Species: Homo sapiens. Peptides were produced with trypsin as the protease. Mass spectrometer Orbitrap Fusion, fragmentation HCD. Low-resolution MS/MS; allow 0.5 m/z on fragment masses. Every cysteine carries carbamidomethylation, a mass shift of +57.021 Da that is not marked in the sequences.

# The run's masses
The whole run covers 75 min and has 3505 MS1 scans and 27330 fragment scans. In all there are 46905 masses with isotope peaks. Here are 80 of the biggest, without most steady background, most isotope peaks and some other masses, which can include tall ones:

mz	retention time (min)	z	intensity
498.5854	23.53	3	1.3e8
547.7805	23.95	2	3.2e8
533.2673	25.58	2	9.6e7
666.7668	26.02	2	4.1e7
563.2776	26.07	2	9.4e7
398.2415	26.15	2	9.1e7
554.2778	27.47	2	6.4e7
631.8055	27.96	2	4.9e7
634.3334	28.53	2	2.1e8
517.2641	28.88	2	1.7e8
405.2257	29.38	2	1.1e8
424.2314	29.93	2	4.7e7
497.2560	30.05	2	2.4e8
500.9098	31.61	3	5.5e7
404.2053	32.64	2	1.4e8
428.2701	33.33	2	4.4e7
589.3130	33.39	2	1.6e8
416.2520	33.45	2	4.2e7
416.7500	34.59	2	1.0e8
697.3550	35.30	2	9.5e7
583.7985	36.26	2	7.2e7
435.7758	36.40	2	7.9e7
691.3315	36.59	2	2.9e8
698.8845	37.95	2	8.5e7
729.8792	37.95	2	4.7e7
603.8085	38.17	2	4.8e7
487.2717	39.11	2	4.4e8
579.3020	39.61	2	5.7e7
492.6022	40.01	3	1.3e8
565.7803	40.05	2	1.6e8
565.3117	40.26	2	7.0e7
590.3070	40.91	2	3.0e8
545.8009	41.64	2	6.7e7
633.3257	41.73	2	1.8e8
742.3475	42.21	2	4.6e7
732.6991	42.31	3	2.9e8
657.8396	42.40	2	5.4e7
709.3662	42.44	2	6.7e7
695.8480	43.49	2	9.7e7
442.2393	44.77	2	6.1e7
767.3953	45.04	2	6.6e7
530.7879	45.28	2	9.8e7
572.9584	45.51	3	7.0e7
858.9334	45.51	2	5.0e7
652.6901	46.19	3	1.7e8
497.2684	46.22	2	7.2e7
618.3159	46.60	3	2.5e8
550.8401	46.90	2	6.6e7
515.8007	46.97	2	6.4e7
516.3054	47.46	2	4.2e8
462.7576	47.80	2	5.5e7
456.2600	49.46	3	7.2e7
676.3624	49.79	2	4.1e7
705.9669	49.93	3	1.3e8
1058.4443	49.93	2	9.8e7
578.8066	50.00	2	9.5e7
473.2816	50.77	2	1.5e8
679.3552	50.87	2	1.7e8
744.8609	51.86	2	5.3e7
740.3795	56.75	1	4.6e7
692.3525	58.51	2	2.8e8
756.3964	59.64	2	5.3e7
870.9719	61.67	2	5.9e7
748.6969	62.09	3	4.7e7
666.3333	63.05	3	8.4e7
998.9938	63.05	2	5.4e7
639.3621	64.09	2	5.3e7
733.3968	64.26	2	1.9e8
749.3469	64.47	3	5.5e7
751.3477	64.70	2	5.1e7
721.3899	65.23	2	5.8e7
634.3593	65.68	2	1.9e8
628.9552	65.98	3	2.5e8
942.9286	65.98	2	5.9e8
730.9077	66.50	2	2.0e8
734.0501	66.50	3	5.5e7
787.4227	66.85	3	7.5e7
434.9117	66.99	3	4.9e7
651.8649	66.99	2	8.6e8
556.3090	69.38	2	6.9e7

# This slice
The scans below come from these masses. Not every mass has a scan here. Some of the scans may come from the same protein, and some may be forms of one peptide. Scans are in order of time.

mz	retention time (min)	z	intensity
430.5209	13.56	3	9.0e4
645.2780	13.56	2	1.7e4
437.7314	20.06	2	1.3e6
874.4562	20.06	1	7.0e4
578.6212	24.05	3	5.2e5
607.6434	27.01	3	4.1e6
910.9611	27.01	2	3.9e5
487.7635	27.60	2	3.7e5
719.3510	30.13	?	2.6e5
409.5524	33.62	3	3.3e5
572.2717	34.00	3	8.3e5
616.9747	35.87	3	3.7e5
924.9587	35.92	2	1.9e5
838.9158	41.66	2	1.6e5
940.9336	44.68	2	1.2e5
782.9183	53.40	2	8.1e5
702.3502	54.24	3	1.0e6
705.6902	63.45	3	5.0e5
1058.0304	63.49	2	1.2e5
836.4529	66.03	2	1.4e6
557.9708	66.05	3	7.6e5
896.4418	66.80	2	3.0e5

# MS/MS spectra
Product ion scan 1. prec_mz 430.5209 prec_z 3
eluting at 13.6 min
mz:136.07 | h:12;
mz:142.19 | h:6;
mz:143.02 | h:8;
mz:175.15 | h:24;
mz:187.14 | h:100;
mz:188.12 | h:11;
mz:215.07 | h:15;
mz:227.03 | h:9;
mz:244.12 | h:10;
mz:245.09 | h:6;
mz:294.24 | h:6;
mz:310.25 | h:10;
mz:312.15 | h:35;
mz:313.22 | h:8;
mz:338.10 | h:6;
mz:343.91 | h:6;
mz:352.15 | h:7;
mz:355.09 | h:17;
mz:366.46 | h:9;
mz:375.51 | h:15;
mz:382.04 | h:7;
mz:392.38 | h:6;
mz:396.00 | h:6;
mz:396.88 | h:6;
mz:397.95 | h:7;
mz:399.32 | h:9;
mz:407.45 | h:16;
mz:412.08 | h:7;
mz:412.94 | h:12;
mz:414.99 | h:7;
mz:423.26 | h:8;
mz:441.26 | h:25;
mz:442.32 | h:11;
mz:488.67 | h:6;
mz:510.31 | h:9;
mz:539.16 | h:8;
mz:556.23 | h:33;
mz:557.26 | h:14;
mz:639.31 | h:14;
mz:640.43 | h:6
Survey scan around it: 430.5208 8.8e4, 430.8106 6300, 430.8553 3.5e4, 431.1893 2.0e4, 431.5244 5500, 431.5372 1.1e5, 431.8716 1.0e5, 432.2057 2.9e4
Peptide call: TLEDQM(+15.99)N(+0.98)EHR
Estimated probability: 98%
Ions assigned:
* 175.15 = y1
* 187.14 = a2
* 215.07 = b2
* 312.15 = y2
* 352.15 = y5 2+
* 423.26 = y3-H2O
* 441.26 = y3
* 539.16 = y4-NH3
* 556.23 = y4
* 557.26 = y4 M+1

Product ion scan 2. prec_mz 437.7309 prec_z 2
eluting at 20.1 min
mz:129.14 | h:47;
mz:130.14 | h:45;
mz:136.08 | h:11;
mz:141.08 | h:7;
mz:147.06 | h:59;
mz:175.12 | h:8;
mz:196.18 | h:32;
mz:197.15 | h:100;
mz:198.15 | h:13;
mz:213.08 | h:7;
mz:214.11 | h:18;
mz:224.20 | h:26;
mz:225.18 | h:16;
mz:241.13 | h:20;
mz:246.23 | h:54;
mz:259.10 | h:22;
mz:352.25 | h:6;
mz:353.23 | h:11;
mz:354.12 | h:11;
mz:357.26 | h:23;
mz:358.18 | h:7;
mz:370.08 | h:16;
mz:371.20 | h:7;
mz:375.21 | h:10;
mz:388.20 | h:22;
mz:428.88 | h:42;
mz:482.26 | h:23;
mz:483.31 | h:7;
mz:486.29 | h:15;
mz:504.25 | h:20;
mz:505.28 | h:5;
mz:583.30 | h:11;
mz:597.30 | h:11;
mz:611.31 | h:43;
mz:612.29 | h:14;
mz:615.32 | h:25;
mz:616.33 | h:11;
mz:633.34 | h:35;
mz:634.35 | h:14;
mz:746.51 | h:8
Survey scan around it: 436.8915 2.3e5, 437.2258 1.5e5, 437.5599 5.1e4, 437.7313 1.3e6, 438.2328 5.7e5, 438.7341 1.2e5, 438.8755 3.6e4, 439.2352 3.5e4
Peptide call: QLEEEVK
Estimated probability: 99%
Ions assigned:
* 129.14 = y1-H2O
* 147.06 = y1
* 214.11 = a2
* 224.20 = b2-H2O
* 246.23 = y2
* 353.23 = b3-H2O
* 354.12 = b3-NH3
* 357.26 = y3-H2O
* 375.21 = y3
* 428.88 = precursor-H2O 2+
* 482.26 = b4-H2O
* 486.29 = y4-H2O
* 504.25 = y4
* 505.28 = y4 M+1
* 611.31 = b5-H2O
* 615.32 = y5-H2O
* 616.33 = y5-H2O M+1
* 633.34 = y5
* 634.35 = y5 M+1
* 746.51 = y6

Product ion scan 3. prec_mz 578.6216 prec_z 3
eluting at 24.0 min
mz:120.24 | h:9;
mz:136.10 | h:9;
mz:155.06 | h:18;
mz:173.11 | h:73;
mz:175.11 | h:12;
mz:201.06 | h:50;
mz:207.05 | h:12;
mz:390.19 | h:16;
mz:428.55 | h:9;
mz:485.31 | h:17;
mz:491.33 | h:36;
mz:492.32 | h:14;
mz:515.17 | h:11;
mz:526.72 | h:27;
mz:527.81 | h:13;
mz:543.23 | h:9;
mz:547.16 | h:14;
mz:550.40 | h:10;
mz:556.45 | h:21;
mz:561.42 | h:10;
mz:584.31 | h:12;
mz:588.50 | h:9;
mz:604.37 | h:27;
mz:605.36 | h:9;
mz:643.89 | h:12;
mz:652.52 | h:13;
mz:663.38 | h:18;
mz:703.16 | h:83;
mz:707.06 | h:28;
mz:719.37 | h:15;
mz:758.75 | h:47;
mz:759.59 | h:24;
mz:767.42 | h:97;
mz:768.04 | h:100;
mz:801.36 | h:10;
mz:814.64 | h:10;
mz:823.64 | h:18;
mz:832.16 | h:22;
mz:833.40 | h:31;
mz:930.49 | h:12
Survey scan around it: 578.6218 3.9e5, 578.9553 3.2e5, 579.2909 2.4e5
Peptide call: AEETQRSVNDLTSQR
Estimated probability: 99%
Ions assigned:
* 173.11 = a2
* 175.11 = y1
* 201.06 = b2
* 390.19 = y3
* 491.33 = y4
* 492.32 = y4 M+1
* 588.50 = y10 2+
* 604.37 = y5
* 605.36 = y5 M+1
* 652.52 = y11 2+
* 703.16 = y12 2+
* 719.37 = y6
* 767.42 = y13 2+
* 832.16 = y14 2+
* 833.40 = y7

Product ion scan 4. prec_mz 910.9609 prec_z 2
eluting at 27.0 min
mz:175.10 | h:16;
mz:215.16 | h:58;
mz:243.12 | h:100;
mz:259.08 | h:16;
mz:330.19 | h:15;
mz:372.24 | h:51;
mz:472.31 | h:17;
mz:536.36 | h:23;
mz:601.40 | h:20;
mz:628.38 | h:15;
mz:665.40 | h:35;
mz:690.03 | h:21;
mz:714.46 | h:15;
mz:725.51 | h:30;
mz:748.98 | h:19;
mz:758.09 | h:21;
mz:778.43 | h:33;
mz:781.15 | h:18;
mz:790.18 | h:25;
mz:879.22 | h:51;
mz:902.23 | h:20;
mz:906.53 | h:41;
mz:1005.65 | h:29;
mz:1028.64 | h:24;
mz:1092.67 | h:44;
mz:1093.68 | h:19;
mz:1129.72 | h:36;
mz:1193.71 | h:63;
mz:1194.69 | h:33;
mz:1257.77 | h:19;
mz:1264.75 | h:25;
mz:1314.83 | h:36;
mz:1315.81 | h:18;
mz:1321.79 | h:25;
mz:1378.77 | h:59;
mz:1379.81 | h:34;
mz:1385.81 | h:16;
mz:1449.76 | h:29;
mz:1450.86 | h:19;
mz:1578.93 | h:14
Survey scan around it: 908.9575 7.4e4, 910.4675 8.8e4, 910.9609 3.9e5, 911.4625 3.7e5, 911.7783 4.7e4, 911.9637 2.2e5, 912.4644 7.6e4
Peptide call: LEEAGGATSVQIEM(+15.99)NKK
Estimated probability: 99%
Ions assigned:
* 215.16 = a2
* 243.12 = b2
* 372.24 = b3
* 472.31 = a5
* 536.36 = y4
* 628.38 = b7
* 665.40 = y5
* 690.03 = y13 2+
* 725.51 = y14 2+
* 778.43 = y6
* 781.15 = y15-H2O 2+
* 790.18 = y15 2+
* 902.23 = precursor-H2O 2+
* 906.53 = y7
* 1005.65 = y8
* 1092.67 = y9
* 1093.68 = y9 M+1
* 1193.71 = y10
* 1194.69 = y10 M+1
* 1257.77 = a13
* 1264.75 = y11
* 1321.79 = y12
* 1378.77 = y13
* 1379.81 = y13 M+1
* 1449.76 = y14
* 1450.86 = y14 M+1
* 1578.93 = y15

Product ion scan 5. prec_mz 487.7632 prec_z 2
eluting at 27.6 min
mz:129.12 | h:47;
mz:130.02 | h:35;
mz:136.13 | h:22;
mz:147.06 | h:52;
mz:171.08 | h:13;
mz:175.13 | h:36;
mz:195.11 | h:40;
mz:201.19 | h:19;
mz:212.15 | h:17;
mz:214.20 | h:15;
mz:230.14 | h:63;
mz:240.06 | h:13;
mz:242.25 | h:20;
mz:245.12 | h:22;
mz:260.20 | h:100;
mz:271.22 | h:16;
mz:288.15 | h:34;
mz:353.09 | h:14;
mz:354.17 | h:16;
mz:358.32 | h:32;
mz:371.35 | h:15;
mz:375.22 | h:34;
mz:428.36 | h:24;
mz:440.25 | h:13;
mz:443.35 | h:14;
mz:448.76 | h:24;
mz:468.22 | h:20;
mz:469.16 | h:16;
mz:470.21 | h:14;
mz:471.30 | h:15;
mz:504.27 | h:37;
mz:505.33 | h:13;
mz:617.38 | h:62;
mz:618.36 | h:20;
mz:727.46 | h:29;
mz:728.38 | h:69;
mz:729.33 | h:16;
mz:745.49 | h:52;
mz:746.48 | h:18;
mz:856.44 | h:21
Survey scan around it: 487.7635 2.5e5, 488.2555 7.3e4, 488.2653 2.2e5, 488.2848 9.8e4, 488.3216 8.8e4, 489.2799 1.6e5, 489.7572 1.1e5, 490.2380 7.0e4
Peptide call: TQQLEDLK
Estimated probability: 99%
Ions assigned:
* 129.12 = y1-H2O
* 147.06 = y1
* 212.15 = b2-H2O
* 230.14 = b2
* 242.25 = y2-H2O
* 260.20 = y2
* 358.32 = b3
* 375.22 = y3
* 428.36 = y7-H2O 2+
* 471.30 = b4
* 504.27 = y4
* 505.33 = y4 M+1
* 617.38 = y5
* 618.36 = y5 M+1
* 745.49 = y6
* 746.48 = y6 M+1
* 856.44 = y7-NH3

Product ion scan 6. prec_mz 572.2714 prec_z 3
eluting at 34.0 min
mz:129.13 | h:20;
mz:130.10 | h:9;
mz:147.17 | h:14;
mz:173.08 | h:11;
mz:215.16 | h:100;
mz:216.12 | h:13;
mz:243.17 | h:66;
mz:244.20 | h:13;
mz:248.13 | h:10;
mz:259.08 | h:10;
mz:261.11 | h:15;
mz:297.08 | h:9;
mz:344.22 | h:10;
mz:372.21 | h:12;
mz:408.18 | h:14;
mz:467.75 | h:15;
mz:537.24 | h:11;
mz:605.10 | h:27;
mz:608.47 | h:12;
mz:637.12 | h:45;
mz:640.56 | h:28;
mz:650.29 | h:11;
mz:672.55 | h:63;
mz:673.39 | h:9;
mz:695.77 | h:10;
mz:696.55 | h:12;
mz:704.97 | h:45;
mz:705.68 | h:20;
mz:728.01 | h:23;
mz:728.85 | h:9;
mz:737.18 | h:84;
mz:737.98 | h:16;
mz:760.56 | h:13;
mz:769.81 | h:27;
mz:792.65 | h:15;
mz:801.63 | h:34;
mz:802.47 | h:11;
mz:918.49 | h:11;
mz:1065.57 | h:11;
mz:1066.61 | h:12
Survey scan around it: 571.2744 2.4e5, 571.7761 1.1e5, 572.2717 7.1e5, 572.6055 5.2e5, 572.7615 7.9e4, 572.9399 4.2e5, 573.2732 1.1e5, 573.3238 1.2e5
Peptide call: none found

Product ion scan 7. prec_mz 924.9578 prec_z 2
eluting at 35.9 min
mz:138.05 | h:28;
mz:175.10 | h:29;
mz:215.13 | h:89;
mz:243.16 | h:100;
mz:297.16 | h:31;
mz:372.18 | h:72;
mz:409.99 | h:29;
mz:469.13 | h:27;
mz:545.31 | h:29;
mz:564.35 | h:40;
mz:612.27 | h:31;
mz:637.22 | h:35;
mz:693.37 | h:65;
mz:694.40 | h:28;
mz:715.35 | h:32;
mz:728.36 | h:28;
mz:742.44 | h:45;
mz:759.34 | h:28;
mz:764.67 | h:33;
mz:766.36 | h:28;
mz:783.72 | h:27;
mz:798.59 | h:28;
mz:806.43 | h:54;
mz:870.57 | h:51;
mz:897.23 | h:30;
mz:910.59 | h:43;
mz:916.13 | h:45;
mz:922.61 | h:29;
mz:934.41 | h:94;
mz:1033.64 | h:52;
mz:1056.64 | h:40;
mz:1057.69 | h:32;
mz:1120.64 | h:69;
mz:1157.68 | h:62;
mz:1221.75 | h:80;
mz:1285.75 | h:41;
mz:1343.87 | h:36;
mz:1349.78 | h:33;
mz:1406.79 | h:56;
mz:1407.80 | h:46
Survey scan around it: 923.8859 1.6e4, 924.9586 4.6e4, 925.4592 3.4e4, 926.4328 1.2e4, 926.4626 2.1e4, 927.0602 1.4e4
Compared with scan 4, the neutral mass is about 27.99 Da heavier. Recurring here: scan 4's b2 and b3. Shifted by that mass: that scan's y4 to 564.35, y5 to 693.37, y6 to 806.43, y7 to 934.41, y8 to 1033.64.
Peptide call: LEEAGGATSVQIEM(+15.99)NK(+27.99)K
Estimated probability: 85%
Runners-up: anything else - 15%
Ions assigned:
* 215.13 = a2
* 243.16 = b2
* 372.18 = b3
* 564.35 = y4
* 693.37 = y5
* 694.40 = y5 M+1
* 806.43 = y6
* 916.13 = precursor-H2O 2+
* 934.41 = y7
* 1033.64 = y8
* 1120.64 = y9
* 1221.75 = y10
* 1285.75 = b13
* 1349.78 = y12
* 1406.79 = y13
* 1407.80 = y13 M+1

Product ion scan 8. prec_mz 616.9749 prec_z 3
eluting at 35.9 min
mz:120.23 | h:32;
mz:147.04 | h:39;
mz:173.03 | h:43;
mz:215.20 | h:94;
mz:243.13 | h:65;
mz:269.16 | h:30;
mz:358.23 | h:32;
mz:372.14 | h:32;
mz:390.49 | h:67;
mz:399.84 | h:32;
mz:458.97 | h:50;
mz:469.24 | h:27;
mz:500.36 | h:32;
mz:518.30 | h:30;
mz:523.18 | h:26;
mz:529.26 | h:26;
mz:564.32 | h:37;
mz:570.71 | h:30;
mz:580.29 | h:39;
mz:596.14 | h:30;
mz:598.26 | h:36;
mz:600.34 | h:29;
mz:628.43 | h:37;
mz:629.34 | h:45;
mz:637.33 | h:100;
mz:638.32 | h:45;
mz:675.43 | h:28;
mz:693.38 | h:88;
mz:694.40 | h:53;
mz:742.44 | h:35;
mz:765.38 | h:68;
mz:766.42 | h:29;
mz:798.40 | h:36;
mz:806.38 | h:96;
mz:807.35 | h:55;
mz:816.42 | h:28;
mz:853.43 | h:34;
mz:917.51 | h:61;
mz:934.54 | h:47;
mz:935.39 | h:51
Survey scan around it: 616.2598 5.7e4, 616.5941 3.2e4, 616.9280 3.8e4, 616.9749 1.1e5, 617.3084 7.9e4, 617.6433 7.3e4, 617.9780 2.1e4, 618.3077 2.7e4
Same neutral mass as scan 7, at another charge and at about the same time. Shared peaks include scan 7's b2, b3, y4, y5, y6 and y7.
Peptide call: LEEAGGATSVQIEM(+15.99)NK(+27.99)K
Estimated probability: 90%
Ions assigned:
* 147.04 = y1
* 215.20 = a2
* 243.13 = b2
* 372.14 = b3
* 399.84 = b9-H2O 2+
* 500.36 = b5
* 529.26 = a6
* 564.32 = y4
* 600.34 = a7
* 628.43 = b7
* 675.43 = y12 2+ or y5-H2O
* 693.38 = y5
* 806.38 = y6
* 807.35 = y6 M+1
* 816.42 = b9
* 934.54 = y7

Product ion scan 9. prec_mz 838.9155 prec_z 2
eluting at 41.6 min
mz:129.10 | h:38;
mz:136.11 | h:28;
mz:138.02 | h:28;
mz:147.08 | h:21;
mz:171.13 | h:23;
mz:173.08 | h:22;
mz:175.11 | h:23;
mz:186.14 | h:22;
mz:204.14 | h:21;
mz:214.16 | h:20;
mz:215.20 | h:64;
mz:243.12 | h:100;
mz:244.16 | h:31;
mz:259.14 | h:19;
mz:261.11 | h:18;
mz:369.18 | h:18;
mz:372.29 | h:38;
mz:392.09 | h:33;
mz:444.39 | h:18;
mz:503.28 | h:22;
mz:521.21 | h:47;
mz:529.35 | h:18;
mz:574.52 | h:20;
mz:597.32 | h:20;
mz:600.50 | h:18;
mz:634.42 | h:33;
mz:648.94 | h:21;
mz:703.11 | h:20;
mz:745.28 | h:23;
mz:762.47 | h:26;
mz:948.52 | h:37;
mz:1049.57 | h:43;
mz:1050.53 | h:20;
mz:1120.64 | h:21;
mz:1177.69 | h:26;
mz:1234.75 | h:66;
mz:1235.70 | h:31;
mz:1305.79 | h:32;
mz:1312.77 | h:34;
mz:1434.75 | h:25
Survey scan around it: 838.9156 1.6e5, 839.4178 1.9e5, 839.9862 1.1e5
Compared with scan 4, this peptide measures about 144.09 Da lighter. Recurring here: scan 4's b2 and b3. Shifted by that mass: scan 4's y4 to 392.09 (y3 here), y5 to 521.21 (y4 here), y6 to 634.42 (y5 here), y7 to 762.47 (y6 here), y9 to 948.52 (y8 here).
Peptide call: LEEAGGATSVQIEMNK
Estimated probability: 99%
Ions assigned:
* 129.10 = y1-H2O
* 147.08 = y1
* 215.20 = a2
* 243.12 = b2
* 261.11 = y2
* 372.29 = b3
* 392.09 = y3
* 503.28 = y4-H2O
* 521.21 = y4
* 529.35 = a6
* 600.50 = a7
* 634.42 = y5
* 762.47 = y6
* 948.52 = y8
* 1049.57 = y9
* 1050.53 = y9 M+1
* 1120.64 = y10
* 1177.69 = y11
* 1234.75 = y12
* 1235.70 = y12 M+1
* 1305.79 = y13
* 1434.75 = y14

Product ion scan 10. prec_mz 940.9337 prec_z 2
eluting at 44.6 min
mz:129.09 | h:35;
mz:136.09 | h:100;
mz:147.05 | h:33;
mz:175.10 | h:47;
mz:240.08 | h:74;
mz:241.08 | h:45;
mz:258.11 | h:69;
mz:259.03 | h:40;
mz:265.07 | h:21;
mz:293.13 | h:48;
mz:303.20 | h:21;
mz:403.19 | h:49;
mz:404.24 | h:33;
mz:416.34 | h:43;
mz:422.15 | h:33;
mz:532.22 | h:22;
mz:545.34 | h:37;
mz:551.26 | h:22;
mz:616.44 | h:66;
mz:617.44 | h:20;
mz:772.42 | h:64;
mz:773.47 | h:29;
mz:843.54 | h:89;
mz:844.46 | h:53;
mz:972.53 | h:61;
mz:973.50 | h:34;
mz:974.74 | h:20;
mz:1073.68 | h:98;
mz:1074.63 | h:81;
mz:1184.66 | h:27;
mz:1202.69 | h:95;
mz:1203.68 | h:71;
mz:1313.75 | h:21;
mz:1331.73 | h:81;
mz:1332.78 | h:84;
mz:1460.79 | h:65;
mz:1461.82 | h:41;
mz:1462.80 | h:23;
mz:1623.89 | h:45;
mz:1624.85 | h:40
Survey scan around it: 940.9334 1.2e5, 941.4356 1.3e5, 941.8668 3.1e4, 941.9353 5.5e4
Peptide call: EQYEEETEAK(+27.99)AELQR
Estimated probability: 90%
Ions assigned:
* 136.09 = imm. Y
* 175.10 = y1
* 240.08 = b2-H2O
* 258.11 = b2
* 303.20 = y2
* 403.19 = b3-H2O
* 416.34 = y3
* 532.22 = b4-H2O
* 545.34 = y4
* 616.44 = y5
* 617.44 = y5 M+1
* 772.42 = y6
* 773.47 = y6 M+1
* 843.54 = y7
* 844.46 = y7 M+1
* 972.53 = y8
* 973.50 = y8 M+1
* 1073.68 = y9
* 1074.63 = y9 M+1
* 1184.66 = y10-H2O
* 1202.69 = y10
* 1203.68 = y10 M+1
* 1313.75 = y11-H2O
* 1331.73 = y11
* 1332.78 = y11 M+1
* 1460.79 = y12
* 1461.82 = y12 M+1
* 1623.89 = y13
* 1624.85 = y13 M+1

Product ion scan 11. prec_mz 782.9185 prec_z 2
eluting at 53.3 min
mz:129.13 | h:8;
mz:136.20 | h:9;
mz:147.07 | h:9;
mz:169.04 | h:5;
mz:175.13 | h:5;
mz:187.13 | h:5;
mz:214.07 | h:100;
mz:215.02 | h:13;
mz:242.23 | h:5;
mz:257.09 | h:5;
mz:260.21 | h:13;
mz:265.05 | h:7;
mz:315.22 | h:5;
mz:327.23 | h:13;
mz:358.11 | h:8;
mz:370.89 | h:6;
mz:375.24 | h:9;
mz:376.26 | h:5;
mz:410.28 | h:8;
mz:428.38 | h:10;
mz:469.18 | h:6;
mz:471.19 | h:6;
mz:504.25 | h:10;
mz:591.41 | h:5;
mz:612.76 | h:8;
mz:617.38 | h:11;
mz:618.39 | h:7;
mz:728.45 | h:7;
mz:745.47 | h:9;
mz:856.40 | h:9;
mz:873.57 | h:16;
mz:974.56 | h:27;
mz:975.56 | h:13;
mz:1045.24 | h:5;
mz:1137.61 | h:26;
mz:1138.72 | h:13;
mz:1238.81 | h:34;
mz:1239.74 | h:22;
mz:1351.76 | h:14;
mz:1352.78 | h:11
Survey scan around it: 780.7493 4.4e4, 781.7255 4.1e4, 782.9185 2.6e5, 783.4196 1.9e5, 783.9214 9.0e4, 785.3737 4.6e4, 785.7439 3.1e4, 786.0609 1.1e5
Against scan 5, this peptide measures about 590.31 Da heavier. Shared peaks include that scan's y1, y2, y3, y4, y5 and y6.
Peptide call: GK(+27.99)LTYTQQLEDLK
Estimated probability: 80%
Runners-up: (+27.99)-GKLTYTQQLEDLK - 10%
These differ only in where the modification sits.
Ions assigned under the best match:
* 129.13 = y1-H2O
* 136.20 = imm. Y
* 147.07 = y1
* 214.07 = b2
* 242.23 = y2-H2O
* 260.21 = y2
* 327.23 = b3
* 358.11 = y3-NH3
* 375.24 = y3
* 410.28 = b4-H2O
* 428.38 = b4
* 504.25 = y4
* 591.41 = b5
* 617.38 = y5
* 728.45 = y6-NH3
* 745.47 = y6
* 856.40 = y7-NH3
* 873.57 = y7
* 974.56 = y8
* 975.56 = y8 M+1
* 1137.61 = y9
* 1138.72 = y9 M+1
* 1238.81 = y10
* 1239.74 = y10 M+1
* 1351.76 = y11
* 1352.78 = y11 M+1

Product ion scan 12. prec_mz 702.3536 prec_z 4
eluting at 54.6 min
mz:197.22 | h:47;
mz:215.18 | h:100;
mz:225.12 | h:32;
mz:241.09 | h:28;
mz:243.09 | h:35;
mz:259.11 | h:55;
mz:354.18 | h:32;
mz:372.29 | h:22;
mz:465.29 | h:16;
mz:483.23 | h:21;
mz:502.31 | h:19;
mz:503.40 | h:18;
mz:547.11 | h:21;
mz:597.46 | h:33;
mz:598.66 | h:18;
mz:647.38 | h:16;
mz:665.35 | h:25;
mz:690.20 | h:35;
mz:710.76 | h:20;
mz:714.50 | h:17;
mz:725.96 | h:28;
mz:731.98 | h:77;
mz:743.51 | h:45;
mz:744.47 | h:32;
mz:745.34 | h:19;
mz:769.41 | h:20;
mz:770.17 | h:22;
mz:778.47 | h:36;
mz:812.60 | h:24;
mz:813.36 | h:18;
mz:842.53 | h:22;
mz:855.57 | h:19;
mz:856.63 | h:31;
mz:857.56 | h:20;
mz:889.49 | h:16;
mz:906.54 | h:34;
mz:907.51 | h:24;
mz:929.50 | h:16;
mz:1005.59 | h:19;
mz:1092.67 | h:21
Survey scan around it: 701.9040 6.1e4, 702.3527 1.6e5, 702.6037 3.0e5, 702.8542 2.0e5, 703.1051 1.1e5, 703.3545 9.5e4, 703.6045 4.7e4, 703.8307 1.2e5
Against scan 4, the neutral mass is about 985.48 Da heavier. Shared peaks include scan 4's y5, y6, y7, y8, y9 and y13 2+.
Peptide call: ELEEISERLEEAGGATSVQIEM(+15.99)NKK
Estimated probability: 99%
Ions assigned:
* 215.18 = a2
* 243.09 = b2
* 354.18 = b3-H2O
* 372.29 = b3 or y3-NH3
* 483.23 = b4-H2O
* 547.11 = y9 2+
* 597.46 = y10 2+
* 647.38 = y5-H2O
* 665.35 = y5
* 690.20 = y13 2+
* 731.98 = y20 3+
* 743.51 = b13 2+
* 769.41 = y21 3+
* 778.47 = y6
* 855.57 = y23 3+
* 889.49 = y7-NH3
* 906.54 = y7
* 907.51 = y7 M+1
* 1005.59 = y8
* 1092.67 = y9

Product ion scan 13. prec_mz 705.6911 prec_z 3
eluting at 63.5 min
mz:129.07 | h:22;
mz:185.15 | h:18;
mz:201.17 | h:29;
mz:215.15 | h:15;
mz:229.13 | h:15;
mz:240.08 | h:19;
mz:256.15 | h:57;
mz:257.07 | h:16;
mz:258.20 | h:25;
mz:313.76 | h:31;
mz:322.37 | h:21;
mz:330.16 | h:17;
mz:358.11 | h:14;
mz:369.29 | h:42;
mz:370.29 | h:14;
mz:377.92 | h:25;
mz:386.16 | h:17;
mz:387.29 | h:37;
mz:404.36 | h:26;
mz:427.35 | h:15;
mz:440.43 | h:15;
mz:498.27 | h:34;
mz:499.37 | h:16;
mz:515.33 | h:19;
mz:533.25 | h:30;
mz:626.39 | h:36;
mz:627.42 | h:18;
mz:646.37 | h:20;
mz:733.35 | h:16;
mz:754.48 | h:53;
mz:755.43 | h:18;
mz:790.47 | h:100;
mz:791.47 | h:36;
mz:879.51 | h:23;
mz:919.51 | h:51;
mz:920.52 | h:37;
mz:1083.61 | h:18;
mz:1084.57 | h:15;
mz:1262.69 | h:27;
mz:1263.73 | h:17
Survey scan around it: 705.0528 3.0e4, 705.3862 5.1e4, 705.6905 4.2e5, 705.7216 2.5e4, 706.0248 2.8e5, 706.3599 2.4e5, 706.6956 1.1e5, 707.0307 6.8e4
Peptide call: (+27.99)-VKLEQQVDDLEGSLEQEK
Estimated probability: 85%
Runners-up: anything else - 15%
Ions assigned:
* 129.07 = y1-H2O or b2 2+
* 185.15 = b3 2+
* 256.15 = b2
* 258.20 = y2-H2O
* 313.76 = b5 2+
* 369.29 = b3
* 370.29 = b3 M+1
* 377.92 = b6 2+
* 386.16 = y3-H2O
* 404.36 = y3
* 427.35 = b7 2+
* 498.27 = b4
* 515.33 = y4-H2O
* 533.25 = y4
* 626.39 = b5
* 627.42 = b5 M+1
* 646.37 = y5
* 733.35 = y6
* 754.48 = b6
* 755.43 = b6 M+1
* 790.47 = y7
* 791.47 = y7 M+1
* 919.51 = y8
* 1083.61 = b9
* 1084.57 = b9 M+1
* 1262.69 = y11
* 1263.73 = y11 M+1

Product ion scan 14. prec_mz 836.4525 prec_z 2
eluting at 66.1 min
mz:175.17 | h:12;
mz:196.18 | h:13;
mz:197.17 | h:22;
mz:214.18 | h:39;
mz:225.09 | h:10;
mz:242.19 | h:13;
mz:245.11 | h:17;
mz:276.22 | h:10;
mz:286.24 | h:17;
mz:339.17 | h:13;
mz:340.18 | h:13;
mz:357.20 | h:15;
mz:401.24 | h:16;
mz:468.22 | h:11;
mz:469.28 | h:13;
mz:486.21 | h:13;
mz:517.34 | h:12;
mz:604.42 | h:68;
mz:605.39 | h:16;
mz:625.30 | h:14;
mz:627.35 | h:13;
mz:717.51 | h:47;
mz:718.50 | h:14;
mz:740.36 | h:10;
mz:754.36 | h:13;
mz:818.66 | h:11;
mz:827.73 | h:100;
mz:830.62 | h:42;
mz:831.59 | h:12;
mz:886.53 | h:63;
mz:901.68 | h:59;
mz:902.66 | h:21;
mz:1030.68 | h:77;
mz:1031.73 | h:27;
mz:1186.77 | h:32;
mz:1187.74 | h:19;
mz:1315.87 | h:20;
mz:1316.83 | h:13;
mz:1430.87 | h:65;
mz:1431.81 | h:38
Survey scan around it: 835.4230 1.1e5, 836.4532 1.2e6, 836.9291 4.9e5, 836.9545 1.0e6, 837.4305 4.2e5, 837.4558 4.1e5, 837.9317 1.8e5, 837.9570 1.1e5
Peptide call: QLDEK(+27.99)EALISQLTR
Estimated probability: 90%
Ions assigned:
* 175.17 = y1
* 214.18 = a2
* 225.09 = b2-NH3
* 242.19 = b2
* 276.22 = y2
* 339.17 = b3-H2O
* 340.18 = b3-NH3
* 357.20 = b3
* 468.22 = b4-H2O
* 469.28 = b4-NH3
* 486.21 = b4
* 517.34 = y4
* 604.42 = y5
* 605.39 = y5 M+1
* 625.30 = b5-NH3
* 717.51 = y6
* 718.50 = y6 M+1
* 754.36 = b6-NH3
* 827.73 = precursor-H2O 2+
* 830.62 = y7
* 831.59 = y7 M+1
* 901.68 = y8
* 902.66 = y8 M+1
* 1030.68 = y9
* 1031.73 = y9 M+1
* 1186.77 = y10
* 1187.74 = y10 M+1
* 1315.87 = y11
* 1316.83 = y11 M+1
* 1430.87 = y12
* 1431.81 = y12 M+1

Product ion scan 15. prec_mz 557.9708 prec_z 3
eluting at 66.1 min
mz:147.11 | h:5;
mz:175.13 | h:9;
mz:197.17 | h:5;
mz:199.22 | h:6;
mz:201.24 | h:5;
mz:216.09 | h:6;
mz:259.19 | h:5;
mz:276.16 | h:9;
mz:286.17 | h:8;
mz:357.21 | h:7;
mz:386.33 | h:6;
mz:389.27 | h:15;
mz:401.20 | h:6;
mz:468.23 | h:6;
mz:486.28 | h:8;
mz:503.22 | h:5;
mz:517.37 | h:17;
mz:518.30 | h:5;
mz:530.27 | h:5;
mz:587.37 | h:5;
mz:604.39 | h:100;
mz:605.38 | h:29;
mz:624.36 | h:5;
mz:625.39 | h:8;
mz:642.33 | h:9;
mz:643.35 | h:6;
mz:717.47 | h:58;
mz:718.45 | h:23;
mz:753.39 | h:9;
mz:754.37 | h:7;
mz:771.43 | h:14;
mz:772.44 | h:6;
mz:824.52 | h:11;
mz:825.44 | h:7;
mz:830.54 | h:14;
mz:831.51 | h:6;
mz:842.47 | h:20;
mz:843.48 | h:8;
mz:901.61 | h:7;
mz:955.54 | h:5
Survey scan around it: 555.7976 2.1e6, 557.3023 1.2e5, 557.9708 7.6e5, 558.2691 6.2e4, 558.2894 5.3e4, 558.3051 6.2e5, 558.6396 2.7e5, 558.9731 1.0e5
Same neutral mass as scan 14, in a different charge state and at about the same time. Shared peaks include scan 14's b4, y1, y2, y4, y5, y6, y7 and y8.
Peptide call: QLDEK(+27.99)EALISQLTR
Estimated probability: 90%
Ions assigned:
* 175.13 = y1
* 276.16 = y2
* 357.21 = b3
* 386.33 = b6 2+
* 389.27 = y3
* 468.23 = b4-H2O
* 486.28 = b4
* 517.37 = y4
* 518.30 = y4 M+1
* 587.37 = y5-NH3
* 604.39 = y5
* 605.38 = y5 M+1
* 624.36 = b5-H2O
* 625.39 = b5-NH3
* 642.33 = b5 or b11 2+
* 717.47 = y6
* 718.45 = y6 M+1
* 753.39 = b6-H2O
* 771.43 = b6
* 830.54 = y7
* 831.51 = y7 M+1
* 842.47 = b7
* 843.48 = b7 M+1
* 901.61 = y8
* 955.54 = b8

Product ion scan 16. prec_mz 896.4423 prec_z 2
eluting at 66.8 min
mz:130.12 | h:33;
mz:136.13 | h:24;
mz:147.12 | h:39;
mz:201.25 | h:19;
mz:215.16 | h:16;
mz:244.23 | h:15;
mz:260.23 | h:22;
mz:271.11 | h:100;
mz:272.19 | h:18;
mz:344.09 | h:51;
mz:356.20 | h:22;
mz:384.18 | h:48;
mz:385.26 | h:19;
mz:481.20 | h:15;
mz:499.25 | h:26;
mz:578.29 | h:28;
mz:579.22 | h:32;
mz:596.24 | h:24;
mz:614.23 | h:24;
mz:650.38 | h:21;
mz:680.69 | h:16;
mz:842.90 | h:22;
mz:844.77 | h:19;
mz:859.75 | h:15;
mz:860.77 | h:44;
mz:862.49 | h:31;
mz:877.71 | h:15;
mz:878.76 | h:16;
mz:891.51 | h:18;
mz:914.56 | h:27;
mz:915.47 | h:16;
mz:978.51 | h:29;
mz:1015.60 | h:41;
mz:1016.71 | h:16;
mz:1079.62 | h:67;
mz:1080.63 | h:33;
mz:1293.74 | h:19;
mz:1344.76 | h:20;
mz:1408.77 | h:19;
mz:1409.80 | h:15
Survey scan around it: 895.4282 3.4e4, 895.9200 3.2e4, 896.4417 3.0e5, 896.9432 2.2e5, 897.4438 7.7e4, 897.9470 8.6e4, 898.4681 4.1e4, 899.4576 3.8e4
Peptide call: (+27.99)-LELDDVTSNM(+15.99)EQIIK
Estimated probability: 85%
Runners-up: anything else - 15%
Ions assigned:
* 130.12 = y1-NH3
* 147.12 = y1
* 260.23 = y2
* 271.11 = b2
* 356.20 = a3
* 384.18 = b3
* 481.20 = b4-H2O
* 499.25 = b4
* 596.24 = b5-H2O
* 614.23 = b5
* 891.51 = y7
* 978.51 = y8
* 1015.60 = b9
* 1016.71 = b9 M+1
* 1079.62 = y9
* 1080.63 = y9 M+1
* 1293.74 = y11
* 1408.77 = y12
* 1409.80 = y12 M+1

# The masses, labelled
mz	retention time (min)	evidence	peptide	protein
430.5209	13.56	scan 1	TLEDQM(+15.99)N(+0.98)EHR	MYH7
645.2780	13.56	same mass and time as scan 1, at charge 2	TLEDQM(+15.99)N(+0.98)EHR	MYH7
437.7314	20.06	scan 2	QLEEEVK	MYH7 (or a close relative)
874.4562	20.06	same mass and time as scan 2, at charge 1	QLEEEVK	MYH7 (or a close relative)
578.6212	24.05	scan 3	AEETQRSVNDLTSQR	MYH7
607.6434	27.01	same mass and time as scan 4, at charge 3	LEEAGGATSVQIEM(+15.99)NKK	MYH7 (or a close relative)
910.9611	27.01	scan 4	LEEAGGATSVQIEM(+15.99)NKK	MYH7 (or a close relative)
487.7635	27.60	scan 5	TQQLEDLK	MYH7
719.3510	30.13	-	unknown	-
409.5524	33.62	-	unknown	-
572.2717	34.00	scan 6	unknown	-
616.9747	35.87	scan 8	LEEAGGATSVQIEM(+15.99)NK(+27.99)K	MYH7 (or a close relative)
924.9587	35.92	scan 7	LEEAGGATSVQIEM(+15.99)NK(+27.99)K	MYH7 (or a close relative)
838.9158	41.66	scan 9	LEEAGGATSVQIEMNK	MYH7 (or a close relative)
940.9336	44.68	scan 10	EQYEEETEAK(+27.99)AELQR	MYH7 (or a close relative)
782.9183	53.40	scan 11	GK(+27.99)LTYTQQLEDLK (site uncertain)	MYH7
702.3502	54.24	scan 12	ELEEISERLEEAGGATSVQIEM(+15.99)NKK	MYH7 (or a close relative)
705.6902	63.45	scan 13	(+27.99)-VKLEQQVDDLEGSLEQEK	MYH7 (or a close relative)
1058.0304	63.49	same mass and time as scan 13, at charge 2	(+27.99)-VKLEQQVDDLEGSLEQEK	MYH7 (or a close relative)
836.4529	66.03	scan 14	QLDEK(+27.99)EALISQLTR	MYH7
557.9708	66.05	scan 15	QLDEK(+27.99)EALISQLTR	MYH7
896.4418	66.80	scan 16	(+27.99)-LELDDVTSNM(+15.99)EQIIK	MYH7 (or a close relative)

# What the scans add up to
- Scans 1, 2, 3, 4, 5, 7, 8, 9, 10, 11, 12, 13, 14, 15 and 16: 12 peptides of Myosin-7 (MYH7, P12883). These scans cover residues 1025-1042, 1142-1166, 1226-1240, 1251-1260, 1263-1277, 1290-1316, 1318-1324 and 1345-1359 of its 1935 residues. 7 of the peptides could also come from a close relative.